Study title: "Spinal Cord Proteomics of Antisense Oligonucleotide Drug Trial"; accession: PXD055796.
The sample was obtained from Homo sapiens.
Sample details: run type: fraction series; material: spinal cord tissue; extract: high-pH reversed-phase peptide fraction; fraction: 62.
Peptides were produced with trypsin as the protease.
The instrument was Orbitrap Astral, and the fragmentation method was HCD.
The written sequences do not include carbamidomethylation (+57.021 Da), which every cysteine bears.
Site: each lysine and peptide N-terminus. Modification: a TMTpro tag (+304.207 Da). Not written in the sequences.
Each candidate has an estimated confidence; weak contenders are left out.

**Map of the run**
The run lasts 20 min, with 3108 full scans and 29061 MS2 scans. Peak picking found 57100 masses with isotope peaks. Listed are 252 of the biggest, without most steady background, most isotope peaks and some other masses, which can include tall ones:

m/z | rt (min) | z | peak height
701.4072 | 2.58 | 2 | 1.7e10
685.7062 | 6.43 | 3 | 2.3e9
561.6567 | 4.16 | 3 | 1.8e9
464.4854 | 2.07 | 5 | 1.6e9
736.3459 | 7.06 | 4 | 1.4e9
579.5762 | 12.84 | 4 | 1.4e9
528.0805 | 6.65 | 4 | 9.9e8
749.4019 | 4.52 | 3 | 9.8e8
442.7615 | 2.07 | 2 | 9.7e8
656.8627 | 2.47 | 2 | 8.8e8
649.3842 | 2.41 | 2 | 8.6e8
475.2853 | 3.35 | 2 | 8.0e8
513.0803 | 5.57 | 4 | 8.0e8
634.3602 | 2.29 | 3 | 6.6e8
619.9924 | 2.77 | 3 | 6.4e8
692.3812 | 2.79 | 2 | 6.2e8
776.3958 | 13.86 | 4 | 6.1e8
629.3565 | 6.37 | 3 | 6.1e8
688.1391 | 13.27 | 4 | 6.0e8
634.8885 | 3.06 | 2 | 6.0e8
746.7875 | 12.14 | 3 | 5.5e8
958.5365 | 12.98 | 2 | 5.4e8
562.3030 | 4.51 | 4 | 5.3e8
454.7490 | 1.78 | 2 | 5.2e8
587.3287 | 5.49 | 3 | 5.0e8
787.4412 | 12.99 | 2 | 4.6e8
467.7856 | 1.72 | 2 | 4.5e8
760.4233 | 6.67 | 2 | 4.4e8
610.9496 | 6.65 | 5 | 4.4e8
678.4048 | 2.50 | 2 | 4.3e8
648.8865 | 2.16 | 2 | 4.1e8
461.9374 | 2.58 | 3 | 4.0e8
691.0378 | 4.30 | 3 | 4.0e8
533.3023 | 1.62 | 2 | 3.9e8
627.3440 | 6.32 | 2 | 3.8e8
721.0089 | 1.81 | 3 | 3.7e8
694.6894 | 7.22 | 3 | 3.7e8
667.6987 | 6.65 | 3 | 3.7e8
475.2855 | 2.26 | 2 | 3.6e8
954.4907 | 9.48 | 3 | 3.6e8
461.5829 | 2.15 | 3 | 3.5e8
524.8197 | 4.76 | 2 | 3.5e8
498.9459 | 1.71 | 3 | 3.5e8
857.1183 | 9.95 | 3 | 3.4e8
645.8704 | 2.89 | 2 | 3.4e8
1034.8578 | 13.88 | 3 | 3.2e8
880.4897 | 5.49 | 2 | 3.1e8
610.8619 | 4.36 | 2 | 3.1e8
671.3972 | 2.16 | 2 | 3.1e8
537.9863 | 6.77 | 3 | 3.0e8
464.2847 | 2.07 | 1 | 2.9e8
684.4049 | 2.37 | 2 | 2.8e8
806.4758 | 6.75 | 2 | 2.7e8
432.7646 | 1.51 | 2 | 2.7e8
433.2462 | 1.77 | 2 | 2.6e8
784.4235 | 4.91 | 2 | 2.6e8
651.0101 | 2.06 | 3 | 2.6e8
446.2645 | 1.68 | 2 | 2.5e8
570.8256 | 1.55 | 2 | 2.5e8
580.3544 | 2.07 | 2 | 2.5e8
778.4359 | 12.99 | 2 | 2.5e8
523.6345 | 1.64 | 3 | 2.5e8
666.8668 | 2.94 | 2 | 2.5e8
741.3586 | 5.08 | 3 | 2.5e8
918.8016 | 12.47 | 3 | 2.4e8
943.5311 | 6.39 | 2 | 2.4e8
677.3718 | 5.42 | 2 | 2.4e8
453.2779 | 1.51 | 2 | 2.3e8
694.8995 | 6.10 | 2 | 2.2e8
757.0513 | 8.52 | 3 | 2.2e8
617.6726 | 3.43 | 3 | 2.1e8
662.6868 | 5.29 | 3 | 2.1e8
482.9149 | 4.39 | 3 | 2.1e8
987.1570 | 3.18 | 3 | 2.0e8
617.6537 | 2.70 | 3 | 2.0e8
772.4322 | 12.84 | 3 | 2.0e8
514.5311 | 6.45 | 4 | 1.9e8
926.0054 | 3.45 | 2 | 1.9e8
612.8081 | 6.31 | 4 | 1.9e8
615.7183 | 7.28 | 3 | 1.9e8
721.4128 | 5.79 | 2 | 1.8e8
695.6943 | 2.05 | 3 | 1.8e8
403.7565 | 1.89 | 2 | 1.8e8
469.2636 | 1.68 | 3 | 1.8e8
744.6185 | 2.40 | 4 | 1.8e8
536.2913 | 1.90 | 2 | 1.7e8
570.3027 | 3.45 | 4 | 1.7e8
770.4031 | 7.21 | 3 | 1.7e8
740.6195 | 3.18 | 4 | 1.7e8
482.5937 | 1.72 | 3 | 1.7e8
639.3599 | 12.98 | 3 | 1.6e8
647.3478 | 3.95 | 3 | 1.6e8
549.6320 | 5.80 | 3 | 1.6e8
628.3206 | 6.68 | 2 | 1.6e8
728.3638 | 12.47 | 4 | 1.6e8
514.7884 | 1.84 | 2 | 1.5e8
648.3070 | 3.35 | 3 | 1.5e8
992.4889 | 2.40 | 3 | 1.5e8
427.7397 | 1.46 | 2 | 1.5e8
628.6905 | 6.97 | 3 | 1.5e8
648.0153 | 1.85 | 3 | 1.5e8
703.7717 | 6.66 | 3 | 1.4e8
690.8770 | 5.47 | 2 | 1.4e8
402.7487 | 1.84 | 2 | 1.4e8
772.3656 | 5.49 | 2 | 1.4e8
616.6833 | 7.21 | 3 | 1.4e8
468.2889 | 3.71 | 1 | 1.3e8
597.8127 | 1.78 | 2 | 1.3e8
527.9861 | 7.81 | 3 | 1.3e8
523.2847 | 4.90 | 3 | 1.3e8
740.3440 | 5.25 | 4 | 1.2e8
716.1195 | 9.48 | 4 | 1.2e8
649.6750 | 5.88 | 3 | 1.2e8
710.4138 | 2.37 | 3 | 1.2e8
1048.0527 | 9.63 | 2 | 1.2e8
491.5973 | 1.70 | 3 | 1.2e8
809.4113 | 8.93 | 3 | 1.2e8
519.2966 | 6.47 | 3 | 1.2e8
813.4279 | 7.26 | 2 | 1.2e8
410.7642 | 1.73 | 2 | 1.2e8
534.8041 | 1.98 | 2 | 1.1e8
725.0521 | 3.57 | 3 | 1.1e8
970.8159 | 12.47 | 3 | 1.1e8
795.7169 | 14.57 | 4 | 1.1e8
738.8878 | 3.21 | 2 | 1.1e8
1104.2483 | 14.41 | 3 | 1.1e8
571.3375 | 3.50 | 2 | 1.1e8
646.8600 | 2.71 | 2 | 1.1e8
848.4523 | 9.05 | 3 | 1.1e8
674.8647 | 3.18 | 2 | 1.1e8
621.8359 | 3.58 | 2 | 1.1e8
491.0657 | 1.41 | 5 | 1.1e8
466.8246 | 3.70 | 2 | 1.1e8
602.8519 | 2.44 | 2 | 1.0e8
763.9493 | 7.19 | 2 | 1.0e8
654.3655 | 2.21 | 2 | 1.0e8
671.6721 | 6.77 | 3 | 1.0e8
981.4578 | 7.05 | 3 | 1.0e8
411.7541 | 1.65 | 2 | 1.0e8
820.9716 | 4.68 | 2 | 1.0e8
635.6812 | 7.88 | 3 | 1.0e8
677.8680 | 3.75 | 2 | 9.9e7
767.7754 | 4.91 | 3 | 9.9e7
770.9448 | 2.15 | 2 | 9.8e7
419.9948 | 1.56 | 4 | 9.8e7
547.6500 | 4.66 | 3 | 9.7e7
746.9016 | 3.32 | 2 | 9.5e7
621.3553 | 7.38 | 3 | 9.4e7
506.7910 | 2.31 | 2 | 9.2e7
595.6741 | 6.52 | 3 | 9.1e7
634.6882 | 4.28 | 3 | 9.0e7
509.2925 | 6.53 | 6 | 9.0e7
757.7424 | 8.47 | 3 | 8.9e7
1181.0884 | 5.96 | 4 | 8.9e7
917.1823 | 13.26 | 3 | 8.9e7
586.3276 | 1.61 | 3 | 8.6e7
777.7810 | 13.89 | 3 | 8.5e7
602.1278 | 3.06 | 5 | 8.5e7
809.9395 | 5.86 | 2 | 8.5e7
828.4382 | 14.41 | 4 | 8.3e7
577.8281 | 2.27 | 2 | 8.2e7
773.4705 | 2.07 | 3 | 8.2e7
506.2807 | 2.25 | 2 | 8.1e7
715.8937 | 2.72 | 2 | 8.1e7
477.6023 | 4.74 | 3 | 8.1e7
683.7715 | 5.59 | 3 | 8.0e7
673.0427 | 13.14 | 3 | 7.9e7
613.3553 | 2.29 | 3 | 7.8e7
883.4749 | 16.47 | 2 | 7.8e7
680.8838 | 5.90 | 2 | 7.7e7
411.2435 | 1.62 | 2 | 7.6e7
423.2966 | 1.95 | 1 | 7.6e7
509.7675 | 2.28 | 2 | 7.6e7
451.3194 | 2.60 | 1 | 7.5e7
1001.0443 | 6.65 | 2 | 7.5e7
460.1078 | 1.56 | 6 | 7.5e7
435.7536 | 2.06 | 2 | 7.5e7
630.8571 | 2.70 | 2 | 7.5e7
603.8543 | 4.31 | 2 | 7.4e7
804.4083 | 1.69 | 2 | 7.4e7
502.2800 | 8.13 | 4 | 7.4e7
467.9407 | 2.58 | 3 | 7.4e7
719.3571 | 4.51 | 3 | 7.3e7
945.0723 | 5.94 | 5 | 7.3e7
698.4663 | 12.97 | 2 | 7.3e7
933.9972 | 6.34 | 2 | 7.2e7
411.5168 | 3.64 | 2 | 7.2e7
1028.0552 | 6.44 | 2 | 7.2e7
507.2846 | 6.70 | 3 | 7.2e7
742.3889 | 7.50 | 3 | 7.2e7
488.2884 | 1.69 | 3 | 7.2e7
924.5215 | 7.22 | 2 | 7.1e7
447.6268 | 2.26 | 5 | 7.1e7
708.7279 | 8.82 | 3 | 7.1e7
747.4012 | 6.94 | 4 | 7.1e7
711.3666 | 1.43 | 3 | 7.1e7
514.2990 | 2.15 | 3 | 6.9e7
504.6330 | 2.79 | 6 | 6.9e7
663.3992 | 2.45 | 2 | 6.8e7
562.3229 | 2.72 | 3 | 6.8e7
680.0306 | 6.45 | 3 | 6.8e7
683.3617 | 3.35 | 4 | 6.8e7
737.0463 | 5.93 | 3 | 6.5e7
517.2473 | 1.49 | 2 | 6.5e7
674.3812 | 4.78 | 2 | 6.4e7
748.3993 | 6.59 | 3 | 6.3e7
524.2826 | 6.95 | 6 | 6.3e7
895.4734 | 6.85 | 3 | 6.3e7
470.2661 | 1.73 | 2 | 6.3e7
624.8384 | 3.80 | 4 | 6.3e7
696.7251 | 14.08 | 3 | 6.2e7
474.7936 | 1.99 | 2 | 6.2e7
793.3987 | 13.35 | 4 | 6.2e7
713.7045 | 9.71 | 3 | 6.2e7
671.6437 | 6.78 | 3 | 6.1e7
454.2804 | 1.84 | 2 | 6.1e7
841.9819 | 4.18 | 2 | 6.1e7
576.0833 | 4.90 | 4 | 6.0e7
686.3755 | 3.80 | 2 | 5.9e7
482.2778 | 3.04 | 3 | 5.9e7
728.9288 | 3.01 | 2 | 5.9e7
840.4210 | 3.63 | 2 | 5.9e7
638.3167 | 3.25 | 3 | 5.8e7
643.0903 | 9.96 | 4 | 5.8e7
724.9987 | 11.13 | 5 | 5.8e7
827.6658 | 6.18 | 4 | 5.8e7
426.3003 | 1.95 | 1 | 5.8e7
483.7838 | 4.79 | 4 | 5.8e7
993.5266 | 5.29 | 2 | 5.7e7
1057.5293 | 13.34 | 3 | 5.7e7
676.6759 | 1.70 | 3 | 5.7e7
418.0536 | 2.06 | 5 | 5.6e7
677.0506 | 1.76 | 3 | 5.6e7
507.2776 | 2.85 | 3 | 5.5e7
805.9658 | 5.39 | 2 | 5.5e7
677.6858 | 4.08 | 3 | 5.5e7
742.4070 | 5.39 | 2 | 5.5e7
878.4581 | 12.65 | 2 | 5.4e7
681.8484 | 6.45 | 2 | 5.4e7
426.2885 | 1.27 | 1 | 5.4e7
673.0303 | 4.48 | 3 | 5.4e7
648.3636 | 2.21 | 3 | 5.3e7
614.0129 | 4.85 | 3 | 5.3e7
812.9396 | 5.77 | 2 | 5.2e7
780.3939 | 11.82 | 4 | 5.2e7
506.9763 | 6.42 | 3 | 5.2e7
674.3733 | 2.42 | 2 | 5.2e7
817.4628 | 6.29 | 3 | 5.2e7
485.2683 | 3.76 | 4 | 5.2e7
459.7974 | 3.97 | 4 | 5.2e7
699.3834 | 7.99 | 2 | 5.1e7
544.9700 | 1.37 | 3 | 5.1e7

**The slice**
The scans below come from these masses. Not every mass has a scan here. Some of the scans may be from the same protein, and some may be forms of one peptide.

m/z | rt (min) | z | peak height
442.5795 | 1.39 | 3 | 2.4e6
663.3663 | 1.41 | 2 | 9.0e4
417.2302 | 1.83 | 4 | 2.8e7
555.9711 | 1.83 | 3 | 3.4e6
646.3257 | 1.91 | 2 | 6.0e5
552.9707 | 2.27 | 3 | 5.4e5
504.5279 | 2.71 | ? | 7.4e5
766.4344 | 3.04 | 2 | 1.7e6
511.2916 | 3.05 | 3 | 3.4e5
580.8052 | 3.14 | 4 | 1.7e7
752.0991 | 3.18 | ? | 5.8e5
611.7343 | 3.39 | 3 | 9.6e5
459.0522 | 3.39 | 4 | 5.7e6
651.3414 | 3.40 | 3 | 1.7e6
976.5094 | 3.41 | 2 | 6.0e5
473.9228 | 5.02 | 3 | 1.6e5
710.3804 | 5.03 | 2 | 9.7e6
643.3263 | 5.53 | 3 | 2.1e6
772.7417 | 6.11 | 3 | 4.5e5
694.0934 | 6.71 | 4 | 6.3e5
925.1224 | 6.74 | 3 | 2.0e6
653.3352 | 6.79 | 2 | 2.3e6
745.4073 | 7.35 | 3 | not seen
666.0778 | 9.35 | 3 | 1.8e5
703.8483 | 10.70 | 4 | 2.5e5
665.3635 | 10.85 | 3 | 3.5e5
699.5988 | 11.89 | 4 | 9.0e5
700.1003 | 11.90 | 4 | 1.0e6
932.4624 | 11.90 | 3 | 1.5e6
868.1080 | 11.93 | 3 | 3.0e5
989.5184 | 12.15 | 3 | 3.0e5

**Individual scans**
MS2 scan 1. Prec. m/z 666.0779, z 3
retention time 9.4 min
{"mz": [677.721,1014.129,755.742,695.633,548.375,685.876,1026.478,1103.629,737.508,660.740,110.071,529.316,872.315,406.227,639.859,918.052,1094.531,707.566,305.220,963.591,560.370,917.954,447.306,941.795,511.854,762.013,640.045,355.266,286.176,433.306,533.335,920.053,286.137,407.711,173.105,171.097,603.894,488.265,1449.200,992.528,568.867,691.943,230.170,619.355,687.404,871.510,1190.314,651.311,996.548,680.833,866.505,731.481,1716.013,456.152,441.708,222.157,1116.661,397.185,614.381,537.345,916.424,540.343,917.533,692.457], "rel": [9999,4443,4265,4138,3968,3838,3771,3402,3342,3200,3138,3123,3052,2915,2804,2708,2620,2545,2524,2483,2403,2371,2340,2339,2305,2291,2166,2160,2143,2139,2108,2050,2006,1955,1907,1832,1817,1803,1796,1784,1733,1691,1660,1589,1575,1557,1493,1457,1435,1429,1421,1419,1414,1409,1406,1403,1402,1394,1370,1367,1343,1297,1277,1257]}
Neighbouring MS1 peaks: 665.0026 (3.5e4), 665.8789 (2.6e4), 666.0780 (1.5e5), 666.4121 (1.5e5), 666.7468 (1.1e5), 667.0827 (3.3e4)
Suggested sequence: KGVWGVFYK
Estimated probability: 0.90
Source protein: Protein kish-B (TMEM167B, Q9NRX6)
Peak labels: 614.381: y2, 917.533: y5, 1103.629: y6, 737.508: b1, 447.306: b3^2, 540.343: b4^2, 568.867: b5^2, 433.306: y1-18

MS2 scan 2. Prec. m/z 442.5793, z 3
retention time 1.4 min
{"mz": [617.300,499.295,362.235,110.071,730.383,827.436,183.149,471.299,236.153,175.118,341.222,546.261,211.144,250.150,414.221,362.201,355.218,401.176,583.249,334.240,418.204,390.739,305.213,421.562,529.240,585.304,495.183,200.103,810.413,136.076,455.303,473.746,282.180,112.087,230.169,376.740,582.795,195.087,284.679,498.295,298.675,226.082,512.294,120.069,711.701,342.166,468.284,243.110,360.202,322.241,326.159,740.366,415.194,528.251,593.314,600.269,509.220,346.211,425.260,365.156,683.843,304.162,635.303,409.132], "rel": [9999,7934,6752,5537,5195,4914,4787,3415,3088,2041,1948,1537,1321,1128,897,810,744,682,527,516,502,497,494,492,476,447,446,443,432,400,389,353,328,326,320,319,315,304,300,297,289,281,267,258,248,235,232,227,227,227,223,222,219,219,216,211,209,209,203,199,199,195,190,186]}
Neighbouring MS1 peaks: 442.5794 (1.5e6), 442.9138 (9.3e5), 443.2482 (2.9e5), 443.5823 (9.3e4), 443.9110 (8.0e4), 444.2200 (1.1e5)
Suggested sequence: GHPLAQNER
Estimated probability: 0.99
Source protein: Sorting nexin-12 (SNX12, Q9UMY4) (or a close relative)
Peak labels: 175.118: y1, 304.162: y2, 418.204: y3, 546.261: y4, 617.300: y5, 730.383: y6, 827.436: y7, 414.221: y7^2, 362.235: b1, 499.295: b2, 250.150: b2^2, 298.675: b3^2, 355.218: b4^2, 390.739: b5^2, 401.176: y3-17, 528.251: y4-18, 529.240: y4-17, 600.269: y5-17, 810.413: y7-17, 473.746: y8-18^2, 346.211: b4-18^2, 334.240: a1, 471.299: a2, 183.149: int. PL-28, 200.103: int. AQ, 211.144: int. PL, 243.110: int. QN, 282.180: int. PLA, 110.071: imm(H), 112.087: imm(R-17), 305.213: whole tag

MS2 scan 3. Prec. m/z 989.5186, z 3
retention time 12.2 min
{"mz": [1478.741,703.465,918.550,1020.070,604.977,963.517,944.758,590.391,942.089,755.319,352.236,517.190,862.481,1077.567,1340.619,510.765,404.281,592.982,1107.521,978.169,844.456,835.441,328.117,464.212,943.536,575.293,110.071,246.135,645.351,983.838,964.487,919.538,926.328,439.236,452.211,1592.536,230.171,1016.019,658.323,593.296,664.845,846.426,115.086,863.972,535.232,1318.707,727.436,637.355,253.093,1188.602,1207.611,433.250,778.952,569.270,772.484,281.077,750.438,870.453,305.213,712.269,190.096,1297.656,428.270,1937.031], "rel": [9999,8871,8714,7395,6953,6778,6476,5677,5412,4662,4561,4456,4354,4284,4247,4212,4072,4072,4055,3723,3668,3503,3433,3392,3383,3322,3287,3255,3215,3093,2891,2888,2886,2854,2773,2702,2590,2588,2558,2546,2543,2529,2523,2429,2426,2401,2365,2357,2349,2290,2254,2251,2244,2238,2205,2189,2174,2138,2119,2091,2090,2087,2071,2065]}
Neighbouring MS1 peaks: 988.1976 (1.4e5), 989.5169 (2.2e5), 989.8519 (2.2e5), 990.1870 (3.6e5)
Suggested sequence: TALLSQEGDVVASNAELESQFQAVR
Estimated probability: 0.90
Source protein: DnaJ homolog subfamily C member 13 (DNAJC13, O75165)
Peak labels: 835.441: y7, 964.487: y8, 1077.567: y9, 1478.741: y13, 590.391: b3, 703.465: b4, 918.550: b6, 1318.707: b10, 1188.602: y10-18, 772.484: b5-18, 983.838: precursor-17^3, 305.213: whole tag

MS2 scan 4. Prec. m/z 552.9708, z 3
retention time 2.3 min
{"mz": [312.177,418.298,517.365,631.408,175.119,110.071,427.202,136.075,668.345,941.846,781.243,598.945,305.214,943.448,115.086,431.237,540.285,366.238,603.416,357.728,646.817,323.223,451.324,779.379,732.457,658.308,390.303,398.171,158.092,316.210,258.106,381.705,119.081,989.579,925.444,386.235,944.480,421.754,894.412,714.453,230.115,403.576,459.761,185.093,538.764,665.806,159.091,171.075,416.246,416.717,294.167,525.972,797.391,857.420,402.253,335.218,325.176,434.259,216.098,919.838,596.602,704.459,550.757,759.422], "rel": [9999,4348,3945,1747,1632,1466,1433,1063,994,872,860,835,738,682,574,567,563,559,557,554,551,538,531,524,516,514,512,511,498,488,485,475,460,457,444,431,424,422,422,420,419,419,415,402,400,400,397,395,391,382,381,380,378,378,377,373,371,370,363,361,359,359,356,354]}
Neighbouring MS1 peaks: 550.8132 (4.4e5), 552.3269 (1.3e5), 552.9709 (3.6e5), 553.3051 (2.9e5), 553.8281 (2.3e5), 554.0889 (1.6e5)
Suggested sequence: IVNTQEQLN(+0.98)HR
Estimated probability: 0.99
Source protein: Spectrin beta chain, non-erythrocytic 2 (SPTBN2, O15020)
Peak labels: 175.119: y1, 312.177: y2, 427.202: y3, 540.285: y4, 668.345: y5, 797.391: y6, 925.444: y7, 418.298: b1, 517.365: b2, 631.408: b3, 732.457: b4, 158.092: y1-17, 294.167: y2-18, 779.379: y6-18, 714.453: b4-18, 390.303: a1, 603.416: a3, 704.459: a4, 216.098: int. NT, 230.115: int. TQ, 258.106: int. QE, 110.071: imm(H), 305.214: whole tag

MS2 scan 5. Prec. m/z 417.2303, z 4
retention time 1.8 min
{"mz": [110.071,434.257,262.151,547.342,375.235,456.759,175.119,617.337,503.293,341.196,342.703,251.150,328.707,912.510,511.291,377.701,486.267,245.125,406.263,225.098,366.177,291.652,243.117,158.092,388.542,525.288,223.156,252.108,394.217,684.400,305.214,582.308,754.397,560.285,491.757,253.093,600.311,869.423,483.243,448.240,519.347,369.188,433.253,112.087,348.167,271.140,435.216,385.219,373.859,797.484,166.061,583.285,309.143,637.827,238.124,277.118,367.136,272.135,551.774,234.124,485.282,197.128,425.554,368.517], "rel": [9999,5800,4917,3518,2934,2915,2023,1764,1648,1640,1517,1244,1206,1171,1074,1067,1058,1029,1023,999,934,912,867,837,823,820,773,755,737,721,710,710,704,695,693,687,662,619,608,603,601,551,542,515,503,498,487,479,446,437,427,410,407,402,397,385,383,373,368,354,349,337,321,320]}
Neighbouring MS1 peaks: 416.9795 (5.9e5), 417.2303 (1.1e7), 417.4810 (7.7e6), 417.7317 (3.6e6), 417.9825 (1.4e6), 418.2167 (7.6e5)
Suggested sequence: ELHLDHNQISR
Estimated probability: 0.99
Source protein: Fibromodulin (FMOD, Q06828)
Peak labels: 175.119: y1, 262.151: y2, 375.235: y3, 503.293: y4, 617.337: y5, 754.397: y6, 377.701: y6^2, 869.423: y7, 435.216: y7^2, 491.757: y8^2, 560.285: y9^2, 373.859: y9^3, 434.257: b1, 547.342: b2, 684.400: b3, 342.703: b3^2, 797.484: b4, 912.510: b5, 456.759: b5^2, 525.288: b6^2, 582.308: b7^2, 388.542: b7^3, 158.092: y1-17, 245.125: y2-17, 485.282: y4-18, 486.267: y4-17, 600.311: y5-17, 369.188: y6-17^2, 483.243: y8-17^2, 551.774: y9-17^2, 637.827: b8-17^2, 406.263: a1, 519.347: a2, 223.156: int. LH-28, 225.098: int. DH-28, 251.150: int. LH, 252.108: int. HN, 253.093: int. DH, 366.177: int. HLD, 367.136: int. DHN, 110.071: imm(H), 112.087: imm(R-17), 305.214: whole tag

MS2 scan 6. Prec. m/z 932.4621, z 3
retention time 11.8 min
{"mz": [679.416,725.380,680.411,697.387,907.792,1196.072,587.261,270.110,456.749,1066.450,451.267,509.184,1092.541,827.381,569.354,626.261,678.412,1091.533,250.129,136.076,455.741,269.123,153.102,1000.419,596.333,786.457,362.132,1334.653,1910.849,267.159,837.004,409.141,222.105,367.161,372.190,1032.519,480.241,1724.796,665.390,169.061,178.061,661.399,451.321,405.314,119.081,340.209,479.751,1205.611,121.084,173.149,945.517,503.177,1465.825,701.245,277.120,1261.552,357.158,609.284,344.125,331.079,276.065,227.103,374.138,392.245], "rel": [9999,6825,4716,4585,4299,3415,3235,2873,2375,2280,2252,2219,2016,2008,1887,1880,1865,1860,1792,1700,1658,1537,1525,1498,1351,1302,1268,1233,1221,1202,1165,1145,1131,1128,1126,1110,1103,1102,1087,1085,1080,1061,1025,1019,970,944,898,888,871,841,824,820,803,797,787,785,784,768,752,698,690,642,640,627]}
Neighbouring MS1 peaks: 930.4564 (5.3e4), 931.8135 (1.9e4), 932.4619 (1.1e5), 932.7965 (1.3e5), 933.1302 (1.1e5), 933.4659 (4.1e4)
Suggested sequence: SGFEPPGDIEFEDYTQPMK
Estimated probability: 0.90
Source protein: Formin-binding protein 1 (FNBP1, Q96RU3)
Peak labels: 451.321: y1, 679.416: y3, 340.209: y3^2, 392.245: b1, 596.333: b3, 725.380: b4, 1091.533: b8, 1724.796: b13, 661.399: y3-18, 697.387: a4, 270.110: int. PGD, 357.158: int. QPM, 367.161: int. PPGD, 480.241: int. PPGDI, 509.184: int. EDYT, 609.284: int. PPGDIE, 136.076: imm(Y), 1092.541: b8 isotope

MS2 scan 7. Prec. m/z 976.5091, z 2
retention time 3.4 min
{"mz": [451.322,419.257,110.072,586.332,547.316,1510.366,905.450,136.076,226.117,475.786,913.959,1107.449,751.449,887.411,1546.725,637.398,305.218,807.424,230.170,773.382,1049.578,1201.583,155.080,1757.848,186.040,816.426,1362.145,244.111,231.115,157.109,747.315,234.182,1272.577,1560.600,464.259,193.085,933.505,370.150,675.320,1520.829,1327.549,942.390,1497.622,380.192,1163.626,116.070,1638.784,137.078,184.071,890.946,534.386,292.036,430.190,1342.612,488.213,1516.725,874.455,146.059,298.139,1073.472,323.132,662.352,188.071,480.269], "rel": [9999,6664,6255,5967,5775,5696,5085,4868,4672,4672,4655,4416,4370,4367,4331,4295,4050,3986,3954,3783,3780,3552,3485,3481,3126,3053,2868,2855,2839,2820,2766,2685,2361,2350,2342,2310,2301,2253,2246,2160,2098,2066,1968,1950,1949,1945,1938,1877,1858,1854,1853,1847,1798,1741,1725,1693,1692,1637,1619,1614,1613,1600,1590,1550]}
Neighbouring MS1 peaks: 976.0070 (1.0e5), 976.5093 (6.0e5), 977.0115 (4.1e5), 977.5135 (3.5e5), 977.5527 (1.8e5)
Suggested sequence: NQQDNPEANWK
Estimated probability: 0.99
Source protein: DnaJ homolog subfamily C member 13 (DNAJC13, O75165)
Peak labels: 451.322: y1, 637.398: y2, 751.449: y3, 419.257: b1, 547.316: b2, 1201.583: b8, 933.505: y5-18, 1516.725: y10-17, 773.382: b4-17, 887.411: b5-17, 298.139: int. PEA, 305.218: whole tag

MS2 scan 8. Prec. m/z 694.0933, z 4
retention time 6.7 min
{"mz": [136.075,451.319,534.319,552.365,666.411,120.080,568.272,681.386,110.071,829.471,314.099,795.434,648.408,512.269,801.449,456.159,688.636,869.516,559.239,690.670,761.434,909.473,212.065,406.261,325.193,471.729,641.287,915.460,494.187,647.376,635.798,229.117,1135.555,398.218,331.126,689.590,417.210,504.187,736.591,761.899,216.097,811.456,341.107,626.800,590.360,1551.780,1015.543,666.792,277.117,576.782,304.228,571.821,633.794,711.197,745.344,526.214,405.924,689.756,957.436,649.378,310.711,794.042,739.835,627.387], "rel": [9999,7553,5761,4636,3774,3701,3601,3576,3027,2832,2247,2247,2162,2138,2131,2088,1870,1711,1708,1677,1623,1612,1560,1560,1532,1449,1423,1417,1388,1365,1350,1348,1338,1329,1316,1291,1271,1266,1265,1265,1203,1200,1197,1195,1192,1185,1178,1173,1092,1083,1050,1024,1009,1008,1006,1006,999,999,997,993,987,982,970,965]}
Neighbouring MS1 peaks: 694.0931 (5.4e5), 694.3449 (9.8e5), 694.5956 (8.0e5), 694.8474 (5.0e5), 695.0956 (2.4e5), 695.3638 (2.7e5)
Suggested sequence: TQFNNNEYSQDLDAYNTK
Estimated probability: 0.99
Source protein: Apolipoprotein B-100 (APOB, P04114)
Peak labels: 451.319: y1, 552.365: y2, 666.411: y3, 829.471: y4, 1015.543: y6, 406.261: b1, 534.319: b2, 681.386: b3, 795.434: b4, 909.473: b5, 649.378: y3-17, 325.193: y3-17^2, 811.456: y4-18, 689.590: precursor-18^4, 216.097: int. SQ, 229.117: int. DL, 331.126: int. SQD, 494.187: int. NEYS, 120.080: imm(F), 136.075: imm(Y)

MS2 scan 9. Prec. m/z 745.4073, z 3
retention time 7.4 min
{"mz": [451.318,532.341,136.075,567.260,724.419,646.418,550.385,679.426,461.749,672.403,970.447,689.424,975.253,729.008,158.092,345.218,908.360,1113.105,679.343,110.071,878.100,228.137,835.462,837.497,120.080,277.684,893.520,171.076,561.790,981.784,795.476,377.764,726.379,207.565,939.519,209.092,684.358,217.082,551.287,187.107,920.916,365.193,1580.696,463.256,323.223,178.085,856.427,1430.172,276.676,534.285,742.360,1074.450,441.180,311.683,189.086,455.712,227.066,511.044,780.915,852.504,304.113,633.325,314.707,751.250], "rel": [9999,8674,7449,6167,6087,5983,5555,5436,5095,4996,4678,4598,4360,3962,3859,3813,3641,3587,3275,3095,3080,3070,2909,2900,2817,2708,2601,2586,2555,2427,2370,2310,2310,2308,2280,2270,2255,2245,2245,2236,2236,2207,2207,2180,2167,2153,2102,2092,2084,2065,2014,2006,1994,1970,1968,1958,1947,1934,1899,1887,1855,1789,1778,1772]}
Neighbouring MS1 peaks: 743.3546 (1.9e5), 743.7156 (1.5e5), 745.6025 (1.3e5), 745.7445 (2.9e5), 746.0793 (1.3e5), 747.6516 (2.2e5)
Suggested sequence: GGIR(+0.98)YSTDVSVDEVK
Estimated probability: 0.90
Source protein: Glutamate dehydrogenase 1, mitochondrial (GLUD1, P00367) (or a close relative)
Peak labels: 451.318: y1, 550.385: y2, 679.426: y3, 893.520: y5, 532.341: b3, 689.424: b4, 345.218: b4^2, 852.504: b5, 939.519: b6, 672.403: b4-17, 835.462: b5-17, 461.749: b6-17^2, 304.113: int. STD, 136.075: imm(Y)

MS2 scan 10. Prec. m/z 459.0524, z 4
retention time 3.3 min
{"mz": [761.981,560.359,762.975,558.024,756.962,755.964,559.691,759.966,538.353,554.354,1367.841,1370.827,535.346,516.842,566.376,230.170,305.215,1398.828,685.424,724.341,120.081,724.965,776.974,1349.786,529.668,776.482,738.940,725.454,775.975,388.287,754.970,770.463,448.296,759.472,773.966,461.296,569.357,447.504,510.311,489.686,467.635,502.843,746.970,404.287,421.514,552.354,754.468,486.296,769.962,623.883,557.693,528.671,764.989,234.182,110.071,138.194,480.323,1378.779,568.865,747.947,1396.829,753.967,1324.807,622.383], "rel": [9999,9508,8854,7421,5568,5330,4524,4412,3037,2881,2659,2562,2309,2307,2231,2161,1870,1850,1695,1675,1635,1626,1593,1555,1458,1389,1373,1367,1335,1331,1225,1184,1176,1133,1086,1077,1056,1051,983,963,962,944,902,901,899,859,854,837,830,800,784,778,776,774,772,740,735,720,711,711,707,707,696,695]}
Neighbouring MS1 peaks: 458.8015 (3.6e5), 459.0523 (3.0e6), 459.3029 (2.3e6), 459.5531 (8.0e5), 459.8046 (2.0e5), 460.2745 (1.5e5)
Suggested sequence: VGRKVFSK
Estimated probability: 0.90
Source protein: Fibromodulin (FMOD, Q06828)
Peak labels: 538.353: y2, 685.424: y3, 404.287: b1, 461.296: b2, 516.842: b4-17^2, 566.376: b5-17^2, 120.081: imm(F), 305.215: whole tag

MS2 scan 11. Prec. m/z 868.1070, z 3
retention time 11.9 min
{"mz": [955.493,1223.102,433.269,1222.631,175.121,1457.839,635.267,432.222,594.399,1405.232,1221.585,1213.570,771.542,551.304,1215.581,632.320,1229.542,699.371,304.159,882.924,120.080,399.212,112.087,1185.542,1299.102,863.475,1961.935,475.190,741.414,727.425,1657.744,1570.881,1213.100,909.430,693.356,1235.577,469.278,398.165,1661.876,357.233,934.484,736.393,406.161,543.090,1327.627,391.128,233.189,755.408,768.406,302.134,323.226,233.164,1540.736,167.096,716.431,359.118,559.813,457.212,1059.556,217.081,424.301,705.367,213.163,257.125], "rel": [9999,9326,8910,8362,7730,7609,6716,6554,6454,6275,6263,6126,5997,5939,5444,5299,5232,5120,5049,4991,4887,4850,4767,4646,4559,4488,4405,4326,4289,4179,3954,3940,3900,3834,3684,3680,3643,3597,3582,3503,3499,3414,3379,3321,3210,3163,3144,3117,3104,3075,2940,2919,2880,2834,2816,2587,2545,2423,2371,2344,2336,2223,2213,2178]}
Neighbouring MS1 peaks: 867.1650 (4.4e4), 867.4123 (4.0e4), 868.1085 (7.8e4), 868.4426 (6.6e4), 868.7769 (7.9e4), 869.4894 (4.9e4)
Suggested sequence: QLPFRGDEGIFEESFIEER
Estimated probability: 0.75
Source protein: Sorting nexin-12 (SNX12, Q9UMY4), if the peptide is right
Peak labels: 175.121: y1, 304.159: y2, 693.356: y5, 909.430: y7, 1185.542: y9, 433.269: b1, 559.813: b7^2, 955.493: b14^2, 551.304: b7-17^2, 359.118: int. GDEG, 406.161: int. FEE, 112.087: imm(R-17), 120.080: imm(F)

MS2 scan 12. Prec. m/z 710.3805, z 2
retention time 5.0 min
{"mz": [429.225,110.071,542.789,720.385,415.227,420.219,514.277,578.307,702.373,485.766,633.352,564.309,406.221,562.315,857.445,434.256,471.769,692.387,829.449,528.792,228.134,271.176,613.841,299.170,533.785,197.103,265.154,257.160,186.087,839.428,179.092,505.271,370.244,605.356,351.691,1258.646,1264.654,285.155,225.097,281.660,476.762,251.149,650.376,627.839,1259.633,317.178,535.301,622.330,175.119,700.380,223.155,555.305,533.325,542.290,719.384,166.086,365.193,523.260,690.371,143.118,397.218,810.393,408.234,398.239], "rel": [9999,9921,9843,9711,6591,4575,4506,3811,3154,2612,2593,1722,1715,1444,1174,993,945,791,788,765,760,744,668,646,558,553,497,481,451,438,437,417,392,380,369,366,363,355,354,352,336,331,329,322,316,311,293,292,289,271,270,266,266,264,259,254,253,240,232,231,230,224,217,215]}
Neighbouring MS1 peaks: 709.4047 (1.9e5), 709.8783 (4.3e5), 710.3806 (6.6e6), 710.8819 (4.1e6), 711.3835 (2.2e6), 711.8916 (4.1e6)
Suggested sequence: EQASHLGGAVF
Estimated probability: 0.99
Source protein: Beta-synuclein (SNCB, Q16143)
Peak labels: 166.086: y1, 265.154: y2, 700.380: y7, 434.256: b1, 562.315: b2, 633.352: b3, 720.385: b4, 857.445: b5, 429.225: b5^2, 485.766: b6^2, 514.277: b7^2, 542.789: b8^2, 578.307: b9^2, 627.839: b10^2, 702.373: b4-18, 839.428: b5-18, 420.219: b5-18^2, 476.762: b6-18^2, 505.271: b7-18^2, 533.785: b8-18^2, 605.356: a3, 692.387: a4, 829.449: a5, 186.087: int. GGA, 197.103: int. SH-28, 223.155: int. HL-28, 225.097: int. SH, 228.134: int. LGG, 251.149: int. HL, 285.155: int. GGAV, 299.170: int. LGGA, 365.193: int. HLGG, 110.071: imm(H)

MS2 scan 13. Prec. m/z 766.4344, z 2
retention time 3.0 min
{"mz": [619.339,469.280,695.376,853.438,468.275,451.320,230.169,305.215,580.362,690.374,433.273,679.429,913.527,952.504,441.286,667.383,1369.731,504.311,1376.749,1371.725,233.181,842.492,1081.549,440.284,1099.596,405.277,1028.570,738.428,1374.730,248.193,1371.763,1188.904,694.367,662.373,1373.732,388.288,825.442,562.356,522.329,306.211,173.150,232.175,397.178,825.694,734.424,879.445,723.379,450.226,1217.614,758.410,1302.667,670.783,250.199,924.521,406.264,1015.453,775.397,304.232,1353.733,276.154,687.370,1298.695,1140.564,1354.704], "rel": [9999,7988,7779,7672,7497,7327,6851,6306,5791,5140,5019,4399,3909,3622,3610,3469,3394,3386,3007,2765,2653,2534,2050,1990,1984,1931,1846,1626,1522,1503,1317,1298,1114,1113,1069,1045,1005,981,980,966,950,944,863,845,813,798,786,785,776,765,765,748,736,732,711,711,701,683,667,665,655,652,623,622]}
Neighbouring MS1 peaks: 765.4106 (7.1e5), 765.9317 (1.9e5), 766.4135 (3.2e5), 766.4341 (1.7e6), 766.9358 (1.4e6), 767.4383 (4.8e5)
Suggested sequence: QADAYVEK
Estimated probability: 0.99
Source protein: Secretogranin-3 (SCG3, Q8WXD2)
Peak labels: 451.320: y1, 580.362: y2, 679.429: y3, 842.492: y4, 913.527: y5, 1099.596: y7, 433.273: b1, 504.311: b2, 619.339: b3, 690.374: b4, 853.438: b5, 952.504: b6, 1081.549: b7, 562.356: y2-18, 405.277: a1, 825.442: a5, 305.215: whole tag

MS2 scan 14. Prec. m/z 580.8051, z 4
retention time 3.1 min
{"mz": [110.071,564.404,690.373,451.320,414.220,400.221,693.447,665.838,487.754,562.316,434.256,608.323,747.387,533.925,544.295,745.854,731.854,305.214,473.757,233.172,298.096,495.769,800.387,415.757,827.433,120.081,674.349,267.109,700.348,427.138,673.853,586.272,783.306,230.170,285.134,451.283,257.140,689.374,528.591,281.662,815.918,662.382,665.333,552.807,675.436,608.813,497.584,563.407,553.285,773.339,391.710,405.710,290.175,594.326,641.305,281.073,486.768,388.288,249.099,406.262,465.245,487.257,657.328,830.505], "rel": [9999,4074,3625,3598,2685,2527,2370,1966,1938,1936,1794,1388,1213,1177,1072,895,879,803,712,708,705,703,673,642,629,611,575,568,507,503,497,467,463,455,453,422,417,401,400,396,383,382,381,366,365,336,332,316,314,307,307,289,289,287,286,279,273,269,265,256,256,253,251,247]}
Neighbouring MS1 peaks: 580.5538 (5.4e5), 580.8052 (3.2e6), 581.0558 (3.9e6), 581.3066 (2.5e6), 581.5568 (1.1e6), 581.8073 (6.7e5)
Suggested sequence: EQQHFLQDCHELK
Estimated probability: 0.99
Source protein: Spectrin beta chain, non-erythrocytic 2 (SPTBN2, O15020)
Peak labels: 451.320: y1, 564.404: y2, 693.447: y3, 830.505: y4, 415.757: y4^2, 495.769: y5^2, 553.285: y6^2, 673.853: y8^2, 747.387: y9^2, 815.918: y10^2, 434.256: b1, 562.316: b2, 690.373: b3, 827.433: b4, 414.220: b4^2, 487.754: b5^2, 544.295: b6^2, 608.323: b7^2, 665.838: b8^2, 745.854: b9^2, 586.272: b11^3, 675.436: y3-18, 486.768: y5-18^2, 487.257: y5-17^2, 405.710: b4-17^2, 657.328: b8-17^2, 406.262: a1, 662.382: a3, 249.099: int. HE-18, 257.140: int. HF-28, 267.109: int. HE, 285.134: int. HF, 298.096: int. CH, 427.138: int. CHE, 110.071: imm(H), 120.081: imm(F), 305.214: whole tag, 674.349: y8^2 isotope

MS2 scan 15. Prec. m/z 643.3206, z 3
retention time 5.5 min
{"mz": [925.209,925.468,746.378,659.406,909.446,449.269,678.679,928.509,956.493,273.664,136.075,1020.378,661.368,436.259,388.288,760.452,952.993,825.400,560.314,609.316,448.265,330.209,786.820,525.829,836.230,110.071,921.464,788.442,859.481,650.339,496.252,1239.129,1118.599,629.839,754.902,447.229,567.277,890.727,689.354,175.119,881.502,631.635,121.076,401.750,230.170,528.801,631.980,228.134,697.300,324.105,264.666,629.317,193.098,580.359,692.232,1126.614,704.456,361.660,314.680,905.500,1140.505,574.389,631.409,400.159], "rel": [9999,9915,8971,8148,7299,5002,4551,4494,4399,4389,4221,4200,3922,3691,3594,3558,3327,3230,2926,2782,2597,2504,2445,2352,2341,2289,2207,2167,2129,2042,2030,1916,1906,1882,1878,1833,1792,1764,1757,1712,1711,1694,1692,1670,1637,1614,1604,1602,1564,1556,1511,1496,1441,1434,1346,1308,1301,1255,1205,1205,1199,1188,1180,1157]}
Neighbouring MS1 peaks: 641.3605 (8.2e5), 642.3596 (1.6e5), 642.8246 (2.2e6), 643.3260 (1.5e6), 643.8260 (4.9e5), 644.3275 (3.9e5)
Suggested sequence: SGPLEACYGELGQSR
Estimated probability: 0.99
Source protein: Myotubularin-related protein 10 (MTMR10, Q9NXD2)
Peak labels: 175.119: y1, 447.229: y4, 560.314: y5, 689.354: y6, 746.378: y7, 909.446: y8, 1140.505: y10, 449.269: b2, 659.406: b4, 788.442: b5, 859.481: b6, 631.409: a4, 760.452: a5, 136.075: imm(Y)

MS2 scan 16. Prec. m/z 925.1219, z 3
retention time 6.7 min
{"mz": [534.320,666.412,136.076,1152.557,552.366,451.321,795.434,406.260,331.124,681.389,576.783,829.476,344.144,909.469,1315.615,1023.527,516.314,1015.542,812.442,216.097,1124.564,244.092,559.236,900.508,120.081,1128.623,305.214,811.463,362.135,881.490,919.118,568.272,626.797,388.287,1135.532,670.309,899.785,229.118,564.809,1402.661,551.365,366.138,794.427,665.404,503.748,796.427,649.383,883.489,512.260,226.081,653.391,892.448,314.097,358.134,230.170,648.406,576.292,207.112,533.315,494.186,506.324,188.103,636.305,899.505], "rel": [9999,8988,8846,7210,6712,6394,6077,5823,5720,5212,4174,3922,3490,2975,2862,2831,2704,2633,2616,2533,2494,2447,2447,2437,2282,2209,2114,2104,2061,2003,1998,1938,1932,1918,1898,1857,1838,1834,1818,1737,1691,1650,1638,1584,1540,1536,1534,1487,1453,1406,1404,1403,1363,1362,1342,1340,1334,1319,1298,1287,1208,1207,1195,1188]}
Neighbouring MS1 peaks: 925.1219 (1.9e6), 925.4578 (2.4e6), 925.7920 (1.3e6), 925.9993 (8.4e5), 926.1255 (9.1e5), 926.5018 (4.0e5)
Same neutral mass as scan 8, in a different charge state and at about the same time. Recurring here: that scan's b3, b4, b5, y1, y2, y3, y4 and y6.
Suggested sequence: TQFNNNEYSQDLDAYNTK
Estimated probability: 0.99
Source protein: Apolipoprotein B-100 (APOB, P04114)
Peak labels: 451.321: y1, 552.366: y2, 666.412: y3, 829.476: y4, 900.508: y5, 1015.542: y6, 1128.623: y7, 564.809: y7^2, 406.260: b1, 534.320: b2, 681.389: b3, 795.434: b4, 909.469: b5, 1023.527: b6, 1152.557: b7, 1315.615: b8, 1402.661: b9, 648.406: y3-18, 649.383: y3-17, 811.463: y4-18, 812.442: y4-17, 883.489: y5-17, 516.314: b2-18, 892.448: b5-17, 1135.532: b7-17, 506.324: a2, 653.391: a3, 1124.564: a7, 919.118: precursor-18^3, 188.103: int. SQ-28, 216.097: int. SQ, 226.081: int. NE-18, 229.118: int. DL, 244.092: int. NE, 331.124: int. SQD, 344.144: int. DLD, 358.134: int. NNE, 494.186: int. NEYS, 120.081: imm(F), 136.076: imm(Y), 305.214: whole tag

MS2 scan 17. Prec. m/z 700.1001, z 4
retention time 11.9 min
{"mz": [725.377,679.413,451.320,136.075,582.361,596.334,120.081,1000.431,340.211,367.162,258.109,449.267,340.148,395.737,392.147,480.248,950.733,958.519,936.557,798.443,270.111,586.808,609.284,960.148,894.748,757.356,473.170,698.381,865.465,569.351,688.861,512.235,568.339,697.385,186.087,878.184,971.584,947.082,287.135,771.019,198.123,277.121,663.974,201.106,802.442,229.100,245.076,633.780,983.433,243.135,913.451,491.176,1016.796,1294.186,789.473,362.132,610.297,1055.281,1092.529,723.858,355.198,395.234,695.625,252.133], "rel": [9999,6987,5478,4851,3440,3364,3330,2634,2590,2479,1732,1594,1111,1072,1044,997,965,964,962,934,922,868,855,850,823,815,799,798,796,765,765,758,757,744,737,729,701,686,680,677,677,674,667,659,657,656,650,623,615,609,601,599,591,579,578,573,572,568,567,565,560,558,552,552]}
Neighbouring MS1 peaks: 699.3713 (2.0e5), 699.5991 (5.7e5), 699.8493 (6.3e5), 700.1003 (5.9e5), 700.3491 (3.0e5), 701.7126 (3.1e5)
Suggested sequence: SGFEPPGDIEFEDYTQPMK selected as M+2
Estimated probability: 0.90
Source protein: Formin-binding protein 1 (FNBP1, Q96RU3)
Peak labels: 451.320: y1, 582.361: y2, 679.413: y3, 340.211: y3^2, 449.267: b2, 596.334: b3, 725.377: b4, 568.339: a3, 697.385: a4, 201.106: int. PM-28, 229.100: int. PM, 243.135: int. IE, 245.076: int. ED, 252.133: int. PPG, 367.162: int. PPGD, 392.147: int. FED, 480.248: int. PPGDI, 512.235: int. PGDIE, 609.284: int. PPGDIE, 120.081: imm(F), 136.075: imm(Y)

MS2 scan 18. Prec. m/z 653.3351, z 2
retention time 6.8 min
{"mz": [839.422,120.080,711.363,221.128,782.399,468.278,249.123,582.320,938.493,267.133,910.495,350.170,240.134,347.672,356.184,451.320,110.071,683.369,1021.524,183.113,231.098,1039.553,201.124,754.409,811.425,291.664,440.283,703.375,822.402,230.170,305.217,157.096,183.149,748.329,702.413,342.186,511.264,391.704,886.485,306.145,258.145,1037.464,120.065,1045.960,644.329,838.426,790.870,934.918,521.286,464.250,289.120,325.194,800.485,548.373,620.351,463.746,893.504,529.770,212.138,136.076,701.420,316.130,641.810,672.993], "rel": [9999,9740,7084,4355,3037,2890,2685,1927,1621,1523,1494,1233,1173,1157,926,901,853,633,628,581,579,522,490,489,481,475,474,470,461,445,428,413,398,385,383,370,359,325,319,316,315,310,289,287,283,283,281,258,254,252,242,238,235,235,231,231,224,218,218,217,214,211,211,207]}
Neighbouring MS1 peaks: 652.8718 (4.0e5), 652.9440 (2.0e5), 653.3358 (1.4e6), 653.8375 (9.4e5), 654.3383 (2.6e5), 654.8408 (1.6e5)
Suggested sequence: YNEAGVTFT
Estimated probability: 0.99
Source protein: Glutamate dehydrogenase 1, mitochondrial (GLUD1, P00367)
Peak labels: 120.065: y1, 267.133: y2, 468.278: b1, 582.320: b2, 711.363: b3, 782.399: b4, 839.422: b5, 938.493: b6, 249.123: y2-18, 350.170: y3-18, 822.402: b5-17, 1021.524: b7-18, 440.283: a1, 683.369: a3, 754.409: a4, 811.425: a5, 910.495: a6, 644.329: precursor-18^2, 157.096: int. GV, 183.113: int. VT-18, 201.124: int. VT, 240.134: int. GVT-18, 258.145: int. GVT, 120.080: imm(F), 136.076: imm(Y), 305.217: whole tag

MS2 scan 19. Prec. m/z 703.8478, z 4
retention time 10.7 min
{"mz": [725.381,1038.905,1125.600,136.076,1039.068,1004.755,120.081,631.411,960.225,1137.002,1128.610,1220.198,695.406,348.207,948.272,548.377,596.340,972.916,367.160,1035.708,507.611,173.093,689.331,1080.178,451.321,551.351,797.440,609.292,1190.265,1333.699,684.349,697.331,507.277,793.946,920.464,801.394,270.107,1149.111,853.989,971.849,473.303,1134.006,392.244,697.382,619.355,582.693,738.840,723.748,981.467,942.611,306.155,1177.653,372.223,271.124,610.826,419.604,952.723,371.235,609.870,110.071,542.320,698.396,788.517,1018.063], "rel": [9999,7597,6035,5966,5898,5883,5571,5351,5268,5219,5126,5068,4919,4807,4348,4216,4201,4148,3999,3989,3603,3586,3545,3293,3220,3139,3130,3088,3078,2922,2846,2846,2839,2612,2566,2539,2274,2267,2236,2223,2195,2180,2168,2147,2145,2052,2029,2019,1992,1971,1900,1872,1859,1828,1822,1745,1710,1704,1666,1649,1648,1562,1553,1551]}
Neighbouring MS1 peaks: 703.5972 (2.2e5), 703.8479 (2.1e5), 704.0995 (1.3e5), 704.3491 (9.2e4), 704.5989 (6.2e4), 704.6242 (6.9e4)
Suggested sequence: SGFEPPGDIEFEDYTQPM(+15.99)K selected as M+1
Estimated probability: 0.55
Next best: SGFEPPGDIEFEDYTQP(+15.99)MK selected as M+1 [0.05]
Localization is not certain.
Source protein: Formin-binding protein 1 (FNBP1, Q96RU3), if the peptide is right
Peak labels (top candidate): 451.321: y1, 695.406: y3, 348.207: y3^2, 392.244: b1, 596.340: b3, 725.381: b4, 631.411: y3-64, 697.382: a4, 120.081: imm(F), 136.076: imm(Y)

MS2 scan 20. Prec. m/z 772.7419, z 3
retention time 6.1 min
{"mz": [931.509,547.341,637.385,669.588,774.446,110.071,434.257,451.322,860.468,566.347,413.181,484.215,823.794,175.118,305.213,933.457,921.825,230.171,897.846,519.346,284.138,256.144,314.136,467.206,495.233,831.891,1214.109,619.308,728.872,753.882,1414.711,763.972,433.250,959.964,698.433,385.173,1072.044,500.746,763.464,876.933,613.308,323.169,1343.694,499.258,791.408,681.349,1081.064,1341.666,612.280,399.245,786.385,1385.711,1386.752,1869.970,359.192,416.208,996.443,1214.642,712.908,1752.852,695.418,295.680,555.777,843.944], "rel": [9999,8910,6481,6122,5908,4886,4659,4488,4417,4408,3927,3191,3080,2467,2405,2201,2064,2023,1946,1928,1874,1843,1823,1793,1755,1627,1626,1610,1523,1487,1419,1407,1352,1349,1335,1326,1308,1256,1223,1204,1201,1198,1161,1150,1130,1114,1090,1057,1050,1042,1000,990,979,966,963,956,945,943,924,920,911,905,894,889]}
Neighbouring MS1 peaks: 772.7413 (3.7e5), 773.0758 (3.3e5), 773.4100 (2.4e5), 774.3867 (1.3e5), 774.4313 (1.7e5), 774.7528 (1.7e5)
Suggested sequence: EIPTDAPWEAQHADK
Estimated probability: 0.99
Source protein: Amine oxidase [flavin-containing] A (MAOA, P21397)
Peak labels: 451.322: y1, 566.347: y2, 637.385: y3, 774.446: y4, 1385.711: y9, 728.872: y10^2, 786.385: y11^2, 434.257: b1, 547.341: b2, 860.468: b5, 931.509: b6, 1214.642: b8, 1343.694: b9, 1414.711: b10, 933.457: b14^2, 1752.852: y13-17, 876.933: y13-17^2, 831.891: b12-17^2, 519.346: a2, 256.144: int. PW-28, 284.138: int. PW, 314.136: int. PTD, 385.173: int. PTDA, 413.181: int. PWE, 484.215: int. APWE, 612.280: int. PWEAQ, 110.071: imm(H), 305.213: whole tag

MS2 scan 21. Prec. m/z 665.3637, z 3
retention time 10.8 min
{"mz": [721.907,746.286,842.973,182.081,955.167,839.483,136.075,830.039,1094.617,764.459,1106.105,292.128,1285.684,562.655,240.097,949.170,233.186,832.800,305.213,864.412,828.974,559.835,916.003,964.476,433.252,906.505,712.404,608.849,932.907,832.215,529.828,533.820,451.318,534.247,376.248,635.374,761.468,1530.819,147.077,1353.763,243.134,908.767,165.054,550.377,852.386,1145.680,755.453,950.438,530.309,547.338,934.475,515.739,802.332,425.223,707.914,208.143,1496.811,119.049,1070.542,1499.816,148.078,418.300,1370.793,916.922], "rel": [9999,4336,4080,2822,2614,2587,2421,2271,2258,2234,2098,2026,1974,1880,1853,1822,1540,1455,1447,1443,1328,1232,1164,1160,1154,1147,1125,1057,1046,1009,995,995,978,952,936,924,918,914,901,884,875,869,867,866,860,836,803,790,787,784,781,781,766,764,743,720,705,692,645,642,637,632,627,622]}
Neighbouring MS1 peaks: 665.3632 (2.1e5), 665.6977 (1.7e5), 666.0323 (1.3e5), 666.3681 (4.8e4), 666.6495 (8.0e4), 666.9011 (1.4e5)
Suggested sequence: LELELRPTGEIEQY
Estimated probability: 0.80
Source protein: Apolipoprotein B-100 (APOB, P04114), if the peptide is right
Peak labels: 182.081: y1, 418.300: b1, 547.338: b2, 529.828: b6^2, 721.907: b10^2, 842.973: b12^2, 292.128: y2-18, 534.247: y4-18, 136.075: imm(Y), 305.213: whole tag

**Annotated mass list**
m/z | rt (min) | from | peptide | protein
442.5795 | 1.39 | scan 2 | GHPLAQNER | SNX12 (or a close relative)
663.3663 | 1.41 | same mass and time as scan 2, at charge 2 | GHPLAQNER | SNX12 (or a close relative)
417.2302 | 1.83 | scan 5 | ELHLDHNQISR | FMOD
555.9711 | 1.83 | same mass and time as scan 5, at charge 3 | ELHLDHNQISR | FMOD
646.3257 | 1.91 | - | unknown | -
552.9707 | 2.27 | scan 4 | IVNTQEQLN(+0.98)HR | SPTBN2
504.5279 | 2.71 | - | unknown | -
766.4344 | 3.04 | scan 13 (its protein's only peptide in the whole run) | QADAYVEK | SCG3 (rests on one peptide)
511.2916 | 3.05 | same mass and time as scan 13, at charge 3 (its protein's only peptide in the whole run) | QADAYVEK | SCG3 (rests on one peptide)
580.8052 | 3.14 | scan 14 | EQQHFLQDCHELK | SPTBN2
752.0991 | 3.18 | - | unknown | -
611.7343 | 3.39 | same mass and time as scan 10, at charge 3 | VGRKVFSK | FMOD
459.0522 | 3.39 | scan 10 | VGRKVFSK | FMOD
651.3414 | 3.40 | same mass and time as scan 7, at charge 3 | NQQDNPEANWK | DNAJC13
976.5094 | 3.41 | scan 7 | NQQDNPEANWK | DNAJC13
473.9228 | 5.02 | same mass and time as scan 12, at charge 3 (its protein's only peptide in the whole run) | EQASHLGGAVF | SNCB (rests on one peptide)
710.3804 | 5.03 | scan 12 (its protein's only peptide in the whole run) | EQASHLGGAVF | SNCB (rests on one peptide)
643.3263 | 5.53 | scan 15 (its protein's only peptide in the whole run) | SGPLEACYGELGQSR | MTMR10 (rests on one peptide)
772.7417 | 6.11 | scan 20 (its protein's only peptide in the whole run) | EIPTDAPWEAQHADK | MAOA (rests on one peptide)
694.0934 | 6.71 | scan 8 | TQFNNNEYSQDLDAYNTK | APOB
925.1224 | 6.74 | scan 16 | TQFNNNEYSQDLDAYNTK | APOB
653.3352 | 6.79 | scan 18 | YNEAGVTFT | GLUD1
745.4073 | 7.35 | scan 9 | GGIR(+0.98)YSTDVSVDEVK | GLUD1 (or a close relative)
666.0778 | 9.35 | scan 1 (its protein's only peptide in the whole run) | KGVWGVFYK | TMEM167B (rests on one peptide)
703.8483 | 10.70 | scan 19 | SGFEPPGDIEFEDYTQPM(+15.99)K selected as M+1 (uncertain) | FNBP1, if the peptide is right
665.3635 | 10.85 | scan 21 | LELELRPTGEIEQY (uncertain) | APOB, if the peptide is right
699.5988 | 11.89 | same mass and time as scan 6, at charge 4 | SGFEPPGDIEFEDYTQPMK | FNBP1
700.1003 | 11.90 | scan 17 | SGFEPPGDIEFEDYTQPMK selected as M+2 | FNBP1
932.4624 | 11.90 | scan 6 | SGFEPPGDIEFEDYTQPMK | FNBP1
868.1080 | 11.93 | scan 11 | QLPFRGDEGIFEESFIEER (uncertain) | SNX12, if the peptide is right
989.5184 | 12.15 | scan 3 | TALLSQEGDVVASNAELESQFQAVR | DNAJC13

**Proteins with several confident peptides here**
- Scans 3 and 7: 2 peptides of DnaJ homolog subfamily C member 13 (DNAJC13, O75165). These scans cover residues 409-433 and 1952-1962 of its 2243 residues.
- Scans 4 and 14: 2 peptides of Spectrin beta chain, non-erythrocytic 2 (SPTBN2, O15020). These scans cover residues 929-939 and 1279-1291 of its 2390 residues.
- Scans 5 and 10: 2 peptides of Fibromodulin (FMOD, Q06828). These scans cover residues 146-153 and 180-190 of its 376 residues.
- Scans 9 and 18: 2 peptides of Glutamate dehydrogenase 1, mitochondrial (GLUD1, P00367). These scans cover residues 148-162 and 550-558 of its 558 residues. 1 of the peptides could also come from a close relative.